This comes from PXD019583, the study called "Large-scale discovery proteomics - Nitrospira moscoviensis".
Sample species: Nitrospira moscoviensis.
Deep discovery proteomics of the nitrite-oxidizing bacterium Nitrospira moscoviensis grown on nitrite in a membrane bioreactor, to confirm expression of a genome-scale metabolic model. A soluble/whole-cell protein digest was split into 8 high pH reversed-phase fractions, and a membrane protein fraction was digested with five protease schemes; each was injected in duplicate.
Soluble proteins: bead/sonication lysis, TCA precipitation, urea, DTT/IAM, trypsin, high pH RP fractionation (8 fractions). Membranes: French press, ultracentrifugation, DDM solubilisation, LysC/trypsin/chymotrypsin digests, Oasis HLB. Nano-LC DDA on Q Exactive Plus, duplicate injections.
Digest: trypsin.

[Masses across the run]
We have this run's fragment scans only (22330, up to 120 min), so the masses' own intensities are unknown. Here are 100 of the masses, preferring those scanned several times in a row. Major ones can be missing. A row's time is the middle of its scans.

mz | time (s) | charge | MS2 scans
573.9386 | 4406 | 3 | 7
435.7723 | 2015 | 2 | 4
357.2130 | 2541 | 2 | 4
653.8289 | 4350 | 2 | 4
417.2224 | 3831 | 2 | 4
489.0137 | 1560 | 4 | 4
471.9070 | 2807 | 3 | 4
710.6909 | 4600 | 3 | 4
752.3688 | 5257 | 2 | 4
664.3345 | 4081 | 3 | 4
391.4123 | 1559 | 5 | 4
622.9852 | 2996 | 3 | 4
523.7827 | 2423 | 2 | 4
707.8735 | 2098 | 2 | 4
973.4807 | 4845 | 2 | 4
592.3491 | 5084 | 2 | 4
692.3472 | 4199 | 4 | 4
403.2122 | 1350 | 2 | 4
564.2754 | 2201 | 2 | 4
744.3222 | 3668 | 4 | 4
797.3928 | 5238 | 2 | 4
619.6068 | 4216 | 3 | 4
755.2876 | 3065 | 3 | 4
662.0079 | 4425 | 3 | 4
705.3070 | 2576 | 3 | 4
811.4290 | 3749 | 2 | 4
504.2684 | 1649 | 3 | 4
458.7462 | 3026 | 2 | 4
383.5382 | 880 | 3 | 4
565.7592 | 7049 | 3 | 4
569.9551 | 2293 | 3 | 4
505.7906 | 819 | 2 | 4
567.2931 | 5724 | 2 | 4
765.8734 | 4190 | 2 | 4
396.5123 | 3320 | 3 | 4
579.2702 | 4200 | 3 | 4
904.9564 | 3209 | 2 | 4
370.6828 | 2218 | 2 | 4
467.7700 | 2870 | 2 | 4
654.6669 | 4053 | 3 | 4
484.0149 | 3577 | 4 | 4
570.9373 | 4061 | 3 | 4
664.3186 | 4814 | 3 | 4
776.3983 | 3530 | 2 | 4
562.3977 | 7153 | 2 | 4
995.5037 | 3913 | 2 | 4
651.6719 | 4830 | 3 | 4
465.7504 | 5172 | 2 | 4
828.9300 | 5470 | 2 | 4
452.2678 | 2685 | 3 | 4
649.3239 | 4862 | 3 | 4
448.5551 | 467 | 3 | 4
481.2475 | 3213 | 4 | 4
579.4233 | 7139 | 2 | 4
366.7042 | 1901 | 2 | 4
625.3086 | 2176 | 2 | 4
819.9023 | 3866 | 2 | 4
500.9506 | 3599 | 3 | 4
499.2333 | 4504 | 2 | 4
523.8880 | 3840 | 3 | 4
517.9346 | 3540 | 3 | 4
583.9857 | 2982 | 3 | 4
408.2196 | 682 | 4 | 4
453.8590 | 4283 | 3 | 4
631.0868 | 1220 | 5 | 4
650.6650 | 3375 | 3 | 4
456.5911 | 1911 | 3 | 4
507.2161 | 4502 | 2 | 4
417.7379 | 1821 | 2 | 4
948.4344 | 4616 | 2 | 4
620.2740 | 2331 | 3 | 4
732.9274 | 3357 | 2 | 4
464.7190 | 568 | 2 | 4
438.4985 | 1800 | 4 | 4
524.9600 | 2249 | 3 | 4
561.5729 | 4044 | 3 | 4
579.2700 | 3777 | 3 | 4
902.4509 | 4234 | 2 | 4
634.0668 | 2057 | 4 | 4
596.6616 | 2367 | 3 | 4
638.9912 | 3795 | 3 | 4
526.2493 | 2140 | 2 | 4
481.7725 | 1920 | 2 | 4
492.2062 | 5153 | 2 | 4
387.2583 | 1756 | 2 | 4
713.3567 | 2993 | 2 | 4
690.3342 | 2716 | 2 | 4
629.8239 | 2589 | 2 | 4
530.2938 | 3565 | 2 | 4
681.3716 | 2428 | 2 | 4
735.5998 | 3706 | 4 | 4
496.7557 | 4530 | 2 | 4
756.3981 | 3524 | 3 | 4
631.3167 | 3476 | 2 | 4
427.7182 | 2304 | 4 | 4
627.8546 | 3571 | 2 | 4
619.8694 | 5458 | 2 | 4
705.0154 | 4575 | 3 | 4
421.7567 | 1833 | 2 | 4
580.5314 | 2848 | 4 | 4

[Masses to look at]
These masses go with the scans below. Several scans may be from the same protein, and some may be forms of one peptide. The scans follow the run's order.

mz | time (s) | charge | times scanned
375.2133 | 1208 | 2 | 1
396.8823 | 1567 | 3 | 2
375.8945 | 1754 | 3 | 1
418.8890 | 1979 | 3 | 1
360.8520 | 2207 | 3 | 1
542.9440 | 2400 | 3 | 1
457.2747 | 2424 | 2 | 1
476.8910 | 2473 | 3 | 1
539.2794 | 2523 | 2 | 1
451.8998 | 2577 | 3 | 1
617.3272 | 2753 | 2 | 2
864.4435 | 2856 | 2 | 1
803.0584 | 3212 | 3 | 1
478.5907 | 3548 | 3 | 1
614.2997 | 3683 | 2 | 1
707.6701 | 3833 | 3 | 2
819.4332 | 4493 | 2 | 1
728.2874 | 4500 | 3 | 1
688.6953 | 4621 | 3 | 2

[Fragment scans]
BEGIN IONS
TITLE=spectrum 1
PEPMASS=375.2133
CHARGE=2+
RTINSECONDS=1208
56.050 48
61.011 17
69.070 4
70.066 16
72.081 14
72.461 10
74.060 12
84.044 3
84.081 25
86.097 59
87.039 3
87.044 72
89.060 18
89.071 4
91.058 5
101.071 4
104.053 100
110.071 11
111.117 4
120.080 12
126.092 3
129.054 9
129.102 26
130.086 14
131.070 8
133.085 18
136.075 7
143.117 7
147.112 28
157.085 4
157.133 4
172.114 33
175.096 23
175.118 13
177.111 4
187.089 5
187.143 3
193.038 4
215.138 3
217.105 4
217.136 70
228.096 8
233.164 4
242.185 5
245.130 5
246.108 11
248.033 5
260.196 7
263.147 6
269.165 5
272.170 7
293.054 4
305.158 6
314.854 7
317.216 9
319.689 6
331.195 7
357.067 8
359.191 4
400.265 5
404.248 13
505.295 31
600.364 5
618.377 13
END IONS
Peptide: MLTSGLK [near certain]
What each peak is: M immonium at 104.053 | a2 at 217.136 | L/I immonium at 86.097 | y5 at 505.295 | y1 at 147.112 | y1-H2O at 129.102 | K-NH3 immonium at 84.081 | y1-NH3 at 130.086 | y6 at 618.377 | y4 at 404.248 | T immonium at 74.060 | TSG internal at 246.108 | y3 at 317.216 | TSG-H2O internal at 228.096 | y2 at 260.196 | b2 at 245.130 | y6-H2O at 600.364 | y2-H2O at 242.185 | LTSG internal at 359.191

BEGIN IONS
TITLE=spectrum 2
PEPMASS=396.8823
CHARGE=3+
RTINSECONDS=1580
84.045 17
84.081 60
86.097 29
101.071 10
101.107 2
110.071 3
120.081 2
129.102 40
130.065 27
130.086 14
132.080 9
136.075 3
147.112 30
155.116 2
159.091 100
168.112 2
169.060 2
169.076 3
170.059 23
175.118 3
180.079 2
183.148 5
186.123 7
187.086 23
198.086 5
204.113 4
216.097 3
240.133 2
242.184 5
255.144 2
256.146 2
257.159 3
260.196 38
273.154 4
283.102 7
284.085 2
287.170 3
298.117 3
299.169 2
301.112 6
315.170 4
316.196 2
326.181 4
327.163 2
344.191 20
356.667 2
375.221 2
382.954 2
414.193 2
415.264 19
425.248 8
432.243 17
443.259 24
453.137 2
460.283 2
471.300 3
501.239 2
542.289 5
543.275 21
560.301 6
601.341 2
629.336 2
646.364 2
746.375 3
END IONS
Peptide: KGSAVWQGDLK [near certain]
What each peak is: W immonium at 159.091 | K-NH3 immonium at 84.081 | y1-H2O at 129.102 | y2 at 260.196 | y1 at 147.112 | L/I immonium at 86.097 | b5 at 443.259 | y5-NH3 at 543.275 | b4 at 344.191 | a5 at 415.264 | y4 at 432.243 | Q-NH3 immonium at 84.045 | y1-NH3 at 130.086 | Q immonium at 101.071 | b5-H2O at 425.248 | b2 at 186.123 | y5 at 560.301 | QGD internal at 301.112 | GSA-H2O internal at 198.086 | y5-H2O at 542.289 | y2-H2O at 242.184 | b4-H2O at 326.181 | b3 at 273.154 | b6 2+ at 315.170 | GSA internal at 216.097 | y6 at 746.375 | y3 at 375.221 | a6 at 601.341 | a1 at 101.107 | a4 at 316.196 | b6 at 629.336 | QGDL internal at 414.193 | b4-NH3 at 327.163 | b2-H2O at 168.112 | b3-H2O at 255.144

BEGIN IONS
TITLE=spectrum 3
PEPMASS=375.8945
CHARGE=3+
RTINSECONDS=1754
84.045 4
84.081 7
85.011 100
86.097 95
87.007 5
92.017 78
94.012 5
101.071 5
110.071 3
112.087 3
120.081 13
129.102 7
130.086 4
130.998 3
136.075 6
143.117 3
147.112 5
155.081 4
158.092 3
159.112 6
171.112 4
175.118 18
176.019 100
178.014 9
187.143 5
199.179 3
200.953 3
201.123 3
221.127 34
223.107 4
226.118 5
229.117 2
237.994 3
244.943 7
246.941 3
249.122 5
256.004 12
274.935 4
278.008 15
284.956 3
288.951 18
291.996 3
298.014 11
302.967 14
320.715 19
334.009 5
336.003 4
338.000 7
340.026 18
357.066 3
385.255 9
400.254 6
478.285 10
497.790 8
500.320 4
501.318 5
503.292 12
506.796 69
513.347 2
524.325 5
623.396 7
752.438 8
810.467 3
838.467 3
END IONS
Peptide: IGSVEVRPLR [near certain]
What each peak is: L/I immonium at 86.097 | y9 2+ at 506.796 | y5 2+ at 320.715 | y1 at 175.118 | y8 2+ at 478.285 | y3 at 385.255 | y9-H2O 2+ at 497.790 | y6-NH3 at 752.438 | y5-NH3 at 623.396 | y4-NH3 at 524.325 | b2 at 171.112 | E-H2O immonium at 84.045 | R-NH3 immonium at 112.087 | a2 at 143.117 | y1-NH3 at 158.092 | b8 at 838.467

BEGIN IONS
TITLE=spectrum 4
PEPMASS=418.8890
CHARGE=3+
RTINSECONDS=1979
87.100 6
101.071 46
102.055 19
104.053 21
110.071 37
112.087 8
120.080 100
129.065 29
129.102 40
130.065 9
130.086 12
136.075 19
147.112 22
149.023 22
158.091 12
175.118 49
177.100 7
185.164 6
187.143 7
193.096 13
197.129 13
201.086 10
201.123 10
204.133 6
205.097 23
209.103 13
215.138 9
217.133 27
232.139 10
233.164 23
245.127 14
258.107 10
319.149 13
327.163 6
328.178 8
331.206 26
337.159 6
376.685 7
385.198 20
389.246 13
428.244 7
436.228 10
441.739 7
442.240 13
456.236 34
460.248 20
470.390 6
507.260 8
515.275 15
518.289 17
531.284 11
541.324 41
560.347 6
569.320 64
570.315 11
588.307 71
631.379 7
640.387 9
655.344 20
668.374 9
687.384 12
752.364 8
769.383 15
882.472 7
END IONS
Peptide: GAPFINHETLR [near certain]
What each peak is: F immonium at 120.080 | y1 at 175.118 | a2 at 101.071 | H immonium at 110.071 | b2 at 129.065 | y6 2+ at 385.198 | y5 at 655.344 | E immonium at 102.055 | y4 at 518.289 | y8 2+ at 515.275 | y6 at 769.383 | y3 at 389.246 | y1-NH3 at 158.091 | y6-NH3 at 752.364 | y5 2+ at 328.178 | R-NH3 immonium at 112.087 | y6-NH3 2+ at 376.685 | y7 at 882.472 | y7 2+ at 441.739

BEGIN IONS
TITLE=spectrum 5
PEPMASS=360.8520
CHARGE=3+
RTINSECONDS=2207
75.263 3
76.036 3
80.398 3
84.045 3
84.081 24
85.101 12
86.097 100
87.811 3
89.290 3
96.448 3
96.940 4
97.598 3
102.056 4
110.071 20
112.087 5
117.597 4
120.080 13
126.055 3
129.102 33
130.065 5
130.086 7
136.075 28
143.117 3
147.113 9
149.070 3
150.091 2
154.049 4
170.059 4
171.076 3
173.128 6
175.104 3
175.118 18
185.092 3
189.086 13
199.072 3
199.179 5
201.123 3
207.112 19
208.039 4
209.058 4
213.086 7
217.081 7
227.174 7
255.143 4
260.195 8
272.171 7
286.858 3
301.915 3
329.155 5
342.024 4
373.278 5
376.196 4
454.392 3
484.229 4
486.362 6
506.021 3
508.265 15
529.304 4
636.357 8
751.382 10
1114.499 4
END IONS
Peptide: LSEDKFWR [near certain]
What each peak is: L/I immonium at 86.097 | K-NH3 immonium at 84.081 | y1 at 175.118 | y3 at 508.265 | F immonium at 120.080 | y5 at 751.382 | y4 at 636.357 | a2 at 173.128 | R-NH3 immonium at 112.087 | y7 2+ at 484.229 | y5 2+ at 376.196 | E immonium at 102.056 | E-H2O immonium at 84.045 | b2 at 201.123

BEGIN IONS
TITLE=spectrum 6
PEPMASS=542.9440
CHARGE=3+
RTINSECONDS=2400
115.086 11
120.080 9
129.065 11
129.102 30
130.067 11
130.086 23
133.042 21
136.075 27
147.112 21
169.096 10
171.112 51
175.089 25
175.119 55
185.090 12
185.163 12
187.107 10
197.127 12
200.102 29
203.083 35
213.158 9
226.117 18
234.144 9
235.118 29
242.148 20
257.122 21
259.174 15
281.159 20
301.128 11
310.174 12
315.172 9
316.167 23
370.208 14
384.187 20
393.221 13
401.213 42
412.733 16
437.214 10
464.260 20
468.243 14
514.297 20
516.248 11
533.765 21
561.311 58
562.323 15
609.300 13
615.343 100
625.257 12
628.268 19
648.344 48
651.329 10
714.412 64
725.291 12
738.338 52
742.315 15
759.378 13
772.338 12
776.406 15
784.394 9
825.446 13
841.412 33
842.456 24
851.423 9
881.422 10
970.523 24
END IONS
Peptide: IAHDTAEIQSPAFAR [near certain]
What each peak is: y5 at 561.311 | y1 at 175.119 | b7 at 738.338 | y6 at 648.344 | y6-NH3 2+ at 316.167 | b10 2+ at 533.765 | y5 2+ at 281.159 | y4 at 464.260 | QSPA internal at 384.187 | y7 at 776.406 | y3 at 393.221 | y7-NH3 at 759.378 | b6 at 609.300 | b4 at 437.214 | F immonium at 120.080 | b8 at 851.423
Apparently also in the isolation window: LGAQVTLPER, charge 2, m/z 542.31; its peaks: b2 at 171.112 | b3 at 242.148 | b4 at 370.208 | y3 at 401.213 | y4 at 514.297 | y5 at 615.343 | y6 at 714.412 | y9 at 970.523

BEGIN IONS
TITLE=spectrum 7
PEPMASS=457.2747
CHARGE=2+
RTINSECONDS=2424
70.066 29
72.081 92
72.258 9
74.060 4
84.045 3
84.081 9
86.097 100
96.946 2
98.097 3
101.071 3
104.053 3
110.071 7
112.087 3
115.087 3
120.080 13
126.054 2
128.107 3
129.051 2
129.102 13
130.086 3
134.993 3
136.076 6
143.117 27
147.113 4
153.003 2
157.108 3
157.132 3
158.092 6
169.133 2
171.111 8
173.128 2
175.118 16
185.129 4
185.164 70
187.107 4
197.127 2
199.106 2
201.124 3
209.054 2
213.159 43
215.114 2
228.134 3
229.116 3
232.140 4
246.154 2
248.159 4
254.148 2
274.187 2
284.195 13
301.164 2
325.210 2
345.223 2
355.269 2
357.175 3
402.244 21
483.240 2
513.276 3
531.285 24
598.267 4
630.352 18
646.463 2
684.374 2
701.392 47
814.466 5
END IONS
Peptide: VLAVEGLGR [near certain]
What each peak is: L/I immonium at 86.097 | V immonium at 72.081 | a2 at 185.164 | y7 at 701.392 | b2 at 213.159 | AV-CO internal at 143.117 | y5 at 531.285 | y4 at 402.244 | y6 at 630.352 | y1 at 175.118 | b3 at 284.195 | AV internal at 171.111 | y1-NH3 at 158.092 | y8 at 814.466 | y2 at 232.140 | LA internal at 185.129 | LA-CO internal at 157.132 | R-NH3 immonium at 112.087 | VE internal at 229.116 | E-H2O immonium at 84.045 | VE-CO internal at 201.124 | y5-H2O at 513.276 | AVEG internal at 357.175 | GLG internal at 228.134 | y1-H2O at 157.108 | y3 at 345.223 | y2-NH3 at 215.114

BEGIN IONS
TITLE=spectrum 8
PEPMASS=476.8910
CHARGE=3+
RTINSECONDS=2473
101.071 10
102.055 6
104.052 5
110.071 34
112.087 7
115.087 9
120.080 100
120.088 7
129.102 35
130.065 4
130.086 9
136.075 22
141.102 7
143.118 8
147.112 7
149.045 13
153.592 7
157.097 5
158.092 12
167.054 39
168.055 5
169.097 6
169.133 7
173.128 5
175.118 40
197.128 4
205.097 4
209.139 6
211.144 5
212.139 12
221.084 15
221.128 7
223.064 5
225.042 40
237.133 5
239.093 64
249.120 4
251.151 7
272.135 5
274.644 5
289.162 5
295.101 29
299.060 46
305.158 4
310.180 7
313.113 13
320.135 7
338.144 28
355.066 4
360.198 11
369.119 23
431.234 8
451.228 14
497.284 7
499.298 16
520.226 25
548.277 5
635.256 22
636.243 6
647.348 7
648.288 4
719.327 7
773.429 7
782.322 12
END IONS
Peptide: AEHLPVFDC[Carbamidomethyl]ANR [near certain]
What each peak is: F immonium at 120.080 | y1 at 175.118 | H immonium at 110.071 | b3 at 338.144 | y4 at 520.226 | y5 at 635.256 | b4 at 451.228 | y6 at 782.322 | y1-NH3 at 158.092 | y3 at 360.198 | b6 at 647.348 | R-NH3 immonium at 112.087 | b3-H2O at 320.135 | E immonium at 102.055 | y2 at 289.162 | b5 at 548.277 | y2-NH3 at 272.135 | b5 2+ at 274.644

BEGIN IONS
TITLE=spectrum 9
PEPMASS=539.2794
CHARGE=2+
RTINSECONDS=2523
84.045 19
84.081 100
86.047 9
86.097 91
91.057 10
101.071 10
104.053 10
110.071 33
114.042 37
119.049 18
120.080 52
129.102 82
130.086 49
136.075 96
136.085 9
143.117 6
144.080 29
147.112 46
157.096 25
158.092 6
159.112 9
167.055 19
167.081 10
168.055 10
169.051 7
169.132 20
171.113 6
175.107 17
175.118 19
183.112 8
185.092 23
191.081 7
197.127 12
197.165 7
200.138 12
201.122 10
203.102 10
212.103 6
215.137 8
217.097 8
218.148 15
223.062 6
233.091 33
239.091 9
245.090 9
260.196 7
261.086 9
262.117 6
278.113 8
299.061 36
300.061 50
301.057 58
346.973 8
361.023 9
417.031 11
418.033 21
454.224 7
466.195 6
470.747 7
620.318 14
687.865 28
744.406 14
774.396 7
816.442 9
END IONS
Peptide: TTTWEQLAK [very likely]
What each peak is: K-NH3 immonium at 84.081 | L/I immonium at 86.097 | y1-H2O at 129.102 | y1-NH3 at 130.086 | y1 at 147.112 | b2-H2O at 185.092 | E-H2O immonium at 84.045 | a2 at 175.107 | y2 at 218.148 | y2-H2O at 200.138 | Q immonium at 101.071 | b2 at 203.102 | y2-NH3 at 201.122

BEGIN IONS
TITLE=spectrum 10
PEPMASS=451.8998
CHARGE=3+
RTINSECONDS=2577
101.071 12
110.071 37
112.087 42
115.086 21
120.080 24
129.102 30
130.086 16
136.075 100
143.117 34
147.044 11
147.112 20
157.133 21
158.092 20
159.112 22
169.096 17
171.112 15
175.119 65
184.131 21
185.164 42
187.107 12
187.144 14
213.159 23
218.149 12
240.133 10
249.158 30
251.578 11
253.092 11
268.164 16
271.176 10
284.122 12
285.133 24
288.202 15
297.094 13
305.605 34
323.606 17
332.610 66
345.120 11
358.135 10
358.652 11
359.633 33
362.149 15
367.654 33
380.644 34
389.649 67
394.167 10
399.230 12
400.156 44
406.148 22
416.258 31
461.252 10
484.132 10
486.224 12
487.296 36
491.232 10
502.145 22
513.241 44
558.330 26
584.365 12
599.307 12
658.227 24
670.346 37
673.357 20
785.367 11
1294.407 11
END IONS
Peptide: FHDLPADAAQLR [near certain]
What each peak is: y1 at 175.119 | b3 at 400.156 | b4 at 513.241 | R-NH3 immonium at 112.087 | H immonium at 110.071 | y4 at 487.296 | y3 at 416.258 | y5 at 558.330 | F immonium at 120.080 | b2 at 285.133 | y1-NH3 at 158.092 | y6 at 673.357 | y2 at 288.202 | y3-NH3 at 399.230 | Q immonium at 101.071 | PAD internal at 284.122 | y2-NH3 at 271.176

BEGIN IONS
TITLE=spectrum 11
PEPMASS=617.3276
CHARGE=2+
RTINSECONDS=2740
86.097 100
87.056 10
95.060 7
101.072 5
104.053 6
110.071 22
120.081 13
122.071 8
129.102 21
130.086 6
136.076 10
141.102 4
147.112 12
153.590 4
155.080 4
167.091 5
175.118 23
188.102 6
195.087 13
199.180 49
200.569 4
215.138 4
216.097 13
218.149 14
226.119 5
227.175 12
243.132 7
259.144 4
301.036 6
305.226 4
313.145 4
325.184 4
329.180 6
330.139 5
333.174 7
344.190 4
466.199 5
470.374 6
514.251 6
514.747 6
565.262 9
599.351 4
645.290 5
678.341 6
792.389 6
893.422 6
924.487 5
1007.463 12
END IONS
Peptide: LLNTNITMDAK [near certain]
What each peak is: L/I immonium at 86.097 | a2 at 199.180 | y1-H2O at 129.102 | y2 at 218.149 | NT internal at 216.097 | y9 at 1007.463 | y1 at 147.112 | b2 at 227.175 | N immonium at 87.056 | y5 at 565.262 | y3 at 333.174 | M immonium at 104.053 | y7 at 792.389 | y6 at 678.341 | y8 at 893.422 | y1-NH3 at 130.086 | LNT internal at 329.180 | NT-CO internal at 188.102 | NTN internal at 330.139 | IT internal at 215.138

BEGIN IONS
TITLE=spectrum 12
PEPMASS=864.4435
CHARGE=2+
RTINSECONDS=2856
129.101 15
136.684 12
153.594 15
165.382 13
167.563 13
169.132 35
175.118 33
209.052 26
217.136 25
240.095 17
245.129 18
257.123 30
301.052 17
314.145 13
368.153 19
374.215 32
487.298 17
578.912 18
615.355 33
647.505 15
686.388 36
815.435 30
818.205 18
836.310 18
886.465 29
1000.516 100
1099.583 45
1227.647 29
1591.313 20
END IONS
Peptide: LMQQQVNAEAGAIAQR [near certain]
What each peak is: y10 at 1000.516 | y11 at 1099.583 | y7 at 686.388 | y1 at 175.118 | y6 at 615.355 | y3 at 374.215 | y8 at 815.435 | QQ internal at 257.123 | y9 at 886.465 | y12 at 1227.647 | a2 at 217.136 | b2 at 245.129 | y4 at 487.298

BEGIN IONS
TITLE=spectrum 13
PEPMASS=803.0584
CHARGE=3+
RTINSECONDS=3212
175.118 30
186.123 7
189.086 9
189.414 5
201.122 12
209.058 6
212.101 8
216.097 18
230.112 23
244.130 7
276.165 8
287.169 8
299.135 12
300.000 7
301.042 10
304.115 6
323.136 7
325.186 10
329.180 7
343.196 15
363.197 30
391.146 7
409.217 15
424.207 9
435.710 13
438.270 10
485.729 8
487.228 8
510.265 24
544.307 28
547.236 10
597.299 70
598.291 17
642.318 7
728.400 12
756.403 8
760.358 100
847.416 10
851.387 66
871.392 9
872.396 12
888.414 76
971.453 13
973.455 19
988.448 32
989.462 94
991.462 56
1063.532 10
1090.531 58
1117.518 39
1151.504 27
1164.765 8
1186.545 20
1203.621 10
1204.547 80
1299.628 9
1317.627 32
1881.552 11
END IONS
Peptide: TGKGTVSTDSGVLSQTQYSFSTR [near certain]
What each peak is: y6 at 760.358 | y8 at 989.462 | y10 at 1204.547 | y7 at 888.414 | y5 at 597.299 | b12 at 1090.531 | b11 at 991.462 | y9 at 1117.518 | y11 at 1317.627 | y3 at 363.197 | y1 at 175.118 | b6 at 544.307 | y4 at 510.265 | QT internal at 230.112 | y10-H2O at 1186.545 | b11-H2O at 973.455 | SQ internal at 216.097 | y8-H2O at 971.453 | y7-H2O 2+ at 435.710 | TV internal at 201.122 | b9 at 847.416 | b13 at 1203.621 | ST internal at 189.086 | y11-H2O at 1299.628 | y7-NH3 at 871.392 | b9 2+ at 424.207 | b3 at 287.169 | y2 at 276.165 | b11-H2O 2+ at 487.228 | QT-H2O internal at 212.101 | GK internal at 186.123 | STDS internal at 391.146 | SGV internal at 244.130 | LSQ internal at 329.180

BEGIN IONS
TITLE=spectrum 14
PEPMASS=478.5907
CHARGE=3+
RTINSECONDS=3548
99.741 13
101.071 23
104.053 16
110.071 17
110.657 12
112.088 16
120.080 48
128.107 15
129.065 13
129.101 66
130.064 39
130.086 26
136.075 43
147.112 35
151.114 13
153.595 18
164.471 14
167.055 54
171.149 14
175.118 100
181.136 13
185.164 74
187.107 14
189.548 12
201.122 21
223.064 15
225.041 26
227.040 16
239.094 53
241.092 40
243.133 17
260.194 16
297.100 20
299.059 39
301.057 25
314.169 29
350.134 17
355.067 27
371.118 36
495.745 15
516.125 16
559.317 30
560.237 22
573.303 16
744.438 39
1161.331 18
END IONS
Peptide: no reliable match

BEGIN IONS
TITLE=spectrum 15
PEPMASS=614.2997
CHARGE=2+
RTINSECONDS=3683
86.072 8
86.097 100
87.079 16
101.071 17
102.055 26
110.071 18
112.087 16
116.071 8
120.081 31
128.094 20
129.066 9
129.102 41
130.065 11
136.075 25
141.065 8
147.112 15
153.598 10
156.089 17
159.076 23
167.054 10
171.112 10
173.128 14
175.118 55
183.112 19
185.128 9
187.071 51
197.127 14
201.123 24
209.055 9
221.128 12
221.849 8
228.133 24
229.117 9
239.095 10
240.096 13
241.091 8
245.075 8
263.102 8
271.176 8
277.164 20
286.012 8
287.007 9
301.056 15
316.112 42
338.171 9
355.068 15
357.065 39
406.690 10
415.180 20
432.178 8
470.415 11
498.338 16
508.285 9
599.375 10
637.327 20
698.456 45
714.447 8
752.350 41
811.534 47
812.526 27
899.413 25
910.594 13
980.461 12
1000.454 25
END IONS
Peptide: GAVTFDEVSFR [near certain]
What each peak is: y1 at 175.118 | y6 at 752.350 | F immonium at 120.081 | E immonium at 102.055 | y7 at 899.413 | y8 at 1000.454 | b3 at 228.133 | y5 at 637.327 | a2 at 101.071 | R-NH3 immonium at 112.087 | b2 at 129.066 | y4 at 508.285
Apparently also in the isolation window: ADEVIVTPLIR, charge 2, m/z 613.36; its peaks: b2 at 187.071 | b3 at 316.112 | b4 at 415.180 | y4 at 498.338 | y6 at 698.456 | y7 at 811.534

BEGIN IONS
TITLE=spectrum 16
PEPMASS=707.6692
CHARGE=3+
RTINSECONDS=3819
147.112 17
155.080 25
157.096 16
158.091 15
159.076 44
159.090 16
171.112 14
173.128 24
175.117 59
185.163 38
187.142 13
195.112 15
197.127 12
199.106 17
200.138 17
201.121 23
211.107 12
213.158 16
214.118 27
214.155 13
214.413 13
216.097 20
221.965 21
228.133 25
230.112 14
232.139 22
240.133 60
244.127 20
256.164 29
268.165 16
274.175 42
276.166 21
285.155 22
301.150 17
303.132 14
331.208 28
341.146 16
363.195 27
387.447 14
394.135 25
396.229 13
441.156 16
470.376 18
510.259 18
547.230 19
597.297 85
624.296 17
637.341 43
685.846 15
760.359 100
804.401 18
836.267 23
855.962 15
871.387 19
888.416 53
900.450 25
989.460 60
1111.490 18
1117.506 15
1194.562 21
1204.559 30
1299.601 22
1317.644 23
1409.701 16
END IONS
Relative to scan 13, this peptide measures about 286.17 Da lighter. Recurring here: scan 13's y4, y5, y6, y7, y8, y9, y10 and y11.
Peptide: GTVSTDSGVLSQTQYSFSTR [near certain]
What each peak is: y6 at 760.359 | y5 at 597.297 | y8 at 989.460 | b3-H2O at 240.133 | y1 at 175.117 | y7 at 888.416 | b2 at 159.076 | y10 at 1204.559 | y3 at 363.195 | y11 at 1317.644 | y11-H2O at 1299.601 | y2 at 276.166 | SGV internal at 244.127 | y7-NH3 at 871.387 | y4 at 510.259 | y9 at 1117.506 | y1-NH3 at 158.091

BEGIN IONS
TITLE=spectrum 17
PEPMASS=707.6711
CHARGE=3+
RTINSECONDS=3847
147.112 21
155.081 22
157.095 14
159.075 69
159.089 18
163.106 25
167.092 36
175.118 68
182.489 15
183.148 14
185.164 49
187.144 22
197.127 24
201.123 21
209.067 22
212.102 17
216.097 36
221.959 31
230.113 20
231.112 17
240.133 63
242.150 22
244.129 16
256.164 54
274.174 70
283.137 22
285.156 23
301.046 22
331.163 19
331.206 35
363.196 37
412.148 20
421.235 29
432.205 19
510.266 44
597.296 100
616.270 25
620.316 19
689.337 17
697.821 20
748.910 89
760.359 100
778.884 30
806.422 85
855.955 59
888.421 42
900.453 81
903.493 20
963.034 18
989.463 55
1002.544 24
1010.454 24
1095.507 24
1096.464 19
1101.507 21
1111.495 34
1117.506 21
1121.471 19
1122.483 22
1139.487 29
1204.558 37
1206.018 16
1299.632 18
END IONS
Same precursor as scan 16 and at about the same time. The peaks in common include that scan's y1, y3, y4, y5, y6, y7, y8 and y10.
Peptide: GTVSTDSGVLSQTQYSFSTR [near certain]
What each peak is: y5 at 597.296 | y6 at 760.359 | b2 at 159.075 | y1 at 175.118 | b3-H2O at 240.133 | y8 at 989.463 | y4 at 510.266 | y7 at 888.421 | y10 at 1204.558 | y3 at 363.196 | y11-H2O at 1299.632 | SGV internal at 244.129

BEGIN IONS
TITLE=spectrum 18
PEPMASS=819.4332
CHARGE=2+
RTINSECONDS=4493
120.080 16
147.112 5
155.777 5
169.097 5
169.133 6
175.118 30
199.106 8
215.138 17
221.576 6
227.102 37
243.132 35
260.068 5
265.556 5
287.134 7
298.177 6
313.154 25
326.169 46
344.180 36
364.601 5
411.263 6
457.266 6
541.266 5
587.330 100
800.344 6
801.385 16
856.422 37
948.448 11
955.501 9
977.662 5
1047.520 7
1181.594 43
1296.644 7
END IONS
Peptide: IETLPEVPGDPAMLR [very likely]
What each peak is: y5 at 587.330 | b3-H2O at 326.169 | y11 at 1181.594 | PE internal at 227.102 | b3 at 344.180 | b2 at 243.132 | y1 at 175.118 | a2 at 215.138 | y9 at 955.501 | PE-CO internal at 199.106 | b4 at 457.266 | PA internal at 169.097

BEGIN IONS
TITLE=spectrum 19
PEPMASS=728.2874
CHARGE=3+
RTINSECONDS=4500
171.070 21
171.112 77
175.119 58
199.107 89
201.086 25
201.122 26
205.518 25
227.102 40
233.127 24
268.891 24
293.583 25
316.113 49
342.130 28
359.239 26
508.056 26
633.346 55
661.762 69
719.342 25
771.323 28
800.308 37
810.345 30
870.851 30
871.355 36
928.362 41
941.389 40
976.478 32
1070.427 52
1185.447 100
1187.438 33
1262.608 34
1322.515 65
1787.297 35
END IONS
Peptide: TPEDAEAFHDEMC[Carbamidomethyl]C[Carbamidomethyl]MLAR [near certain]
What each peak is: y9 at 1185.447 | b2 at 199.107 | a2 at 171.112 | y10 2+ at 661.762 | y10 at 1322.515 | y1 at 175.119 | y8 at 1070.427 | EDA internal at 316.113 | y15 2+ at 928.362 | PE internal at 227.102 | y7 at 941.389 | y14 2+ 13C at 871.355 | y14 2+ at 870.851 | y6 at 810.345 | PED internal at 342.130 | y3 at 359.239 | AE internal at 201.086

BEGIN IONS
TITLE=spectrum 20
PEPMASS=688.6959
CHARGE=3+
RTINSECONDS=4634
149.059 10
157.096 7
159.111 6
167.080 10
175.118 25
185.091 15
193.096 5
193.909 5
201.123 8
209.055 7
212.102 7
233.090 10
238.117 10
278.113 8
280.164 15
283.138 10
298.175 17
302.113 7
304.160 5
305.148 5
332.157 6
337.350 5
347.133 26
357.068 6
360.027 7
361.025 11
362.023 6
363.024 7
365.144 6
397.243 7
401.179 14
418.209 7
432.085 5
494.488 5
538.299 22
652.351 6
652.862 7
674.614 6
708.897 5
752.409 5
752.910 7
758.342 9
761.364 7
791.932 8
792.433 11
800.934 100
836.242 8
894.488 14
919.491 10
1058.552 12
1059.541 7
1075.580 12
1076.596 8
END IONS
Peptide: GGYSVPSIVEPEYLEIRR [very likely]
What each peak is: y13 2+ at 800.934 | b4-H2O at 347.133 | y1 at 175.118 | y8 2+ at 538.299 | PSI internal at 298.175 | PS internal at 185.091 | PSI-H2O internal at 280.164 | y8 at 1075.580 | y8-NH3 at 1058.552 | y13-H2O 2+ 13C at 792.433 | PS-H2O internal at 167.080 | b3 at 278.113 | y13-H2O 2+ at 791.932 | SI internal at 201.123 | y12 2+ 13C at 752.910 | PS-CO internal at 157.096 | VPSI internal at 397.243 | y10 2+ at 652.351 | b4 at 365.144 | y11 2+ at 708.897 | y12 2+ at 752.409

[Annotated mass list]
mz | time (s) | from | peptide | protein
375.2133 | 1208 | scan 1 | MLTSGLK | top6A
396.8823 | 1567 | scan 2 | KGSAVWQGDLK | osmC
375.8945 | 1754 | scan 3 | IGSVEVRPLR | YCII-related domain-containing protein (A0A0K2G7F5)
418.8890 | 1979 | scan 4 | GAPFINHETLR | nrdJ
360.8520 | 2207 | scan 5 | LSEDKFWR | top6A
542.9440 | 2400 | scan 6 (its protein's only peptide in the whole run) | IAHDTAEIQSPAFAR | Uncharacterized protein (A0A0K2GJ21) (rests on one peptide)
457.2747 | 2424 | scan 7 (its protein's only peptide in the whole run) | VLAVEGLGR | HEAT repeat domain-containing protein (A0A0K2GGG0) (rests on one peptide)
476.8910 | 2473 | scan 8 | AEHLPVFDC[Carbamidomethyl]ANR | nrdJ
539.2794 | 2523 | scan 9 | TTTWEQLAK | hlyB
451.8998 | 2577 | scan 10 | FHDLPADAAQLR | hlyB
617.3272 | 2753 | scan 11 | LLNTNITMDAK | osmC
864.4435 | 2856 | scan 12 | LMQQQVNAEAGAIAQR | histidine kinase (A0A0K2G6N8)
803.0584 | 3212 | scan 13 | TGKGTVSTDSGVLSQTQYSFSTR | osmC
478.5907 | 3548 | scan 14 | unknown | -
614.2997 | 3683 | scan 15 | GAVTFDEVSFR | hlyB
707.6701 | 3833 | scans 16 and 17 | GTVSTDSGVLSQTQYSFSTR | osmC
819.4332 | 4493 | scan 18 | IETLPEVPGDPAMLR | histidine kinase (A0A0K2G6N8)
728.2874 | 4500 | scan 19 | TPEDAEAFHDEMC[Carbamidomethyl]C[Carbamidomethyl]MLAR | nrdJ
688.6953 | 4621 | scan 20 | GGYSVPSIVEPEYLEIRR | top6A

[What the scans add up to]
- Scans 1, 5 and 20: 3 peptides of Type 2 DNA topoisomerase 6 subunit A (top6A, A0A0K2GCU4). These scans cover residues 169-186, 204-211 and 331-337 of its 367 residues.
- Scans 2, 11, 13, 16 and 17: 4 peptides of Osmotically inducible, stress-inducible membrane protein (osmC, A0A0K2GCW1). These scans cover residues 4-37 and 128-138 of its 141 residues.
- Scans 4, 8 and 19: 3 peptides of Vitamin B12-dependent ribonucleotide reductase (nrdJ, A0A0K2GCN6). These scans cover residues 113-130, 729-739 and 825-836 of its 1176 residues.
- Scans 9, 10 and 15: 3 peptides of Type I secretion system ATPase HlyB (hlyB, A0A0K2GAF6). These scans cover residues 33-44, 74-82 and 479-489 of its 724 residues.
- Scans 12 and 18: 2 peptides of histidine kinase (NITMOv2_0155, A0A0K2G6N8). These scans cover residues 153-168 and 371-385 of its 495 residues.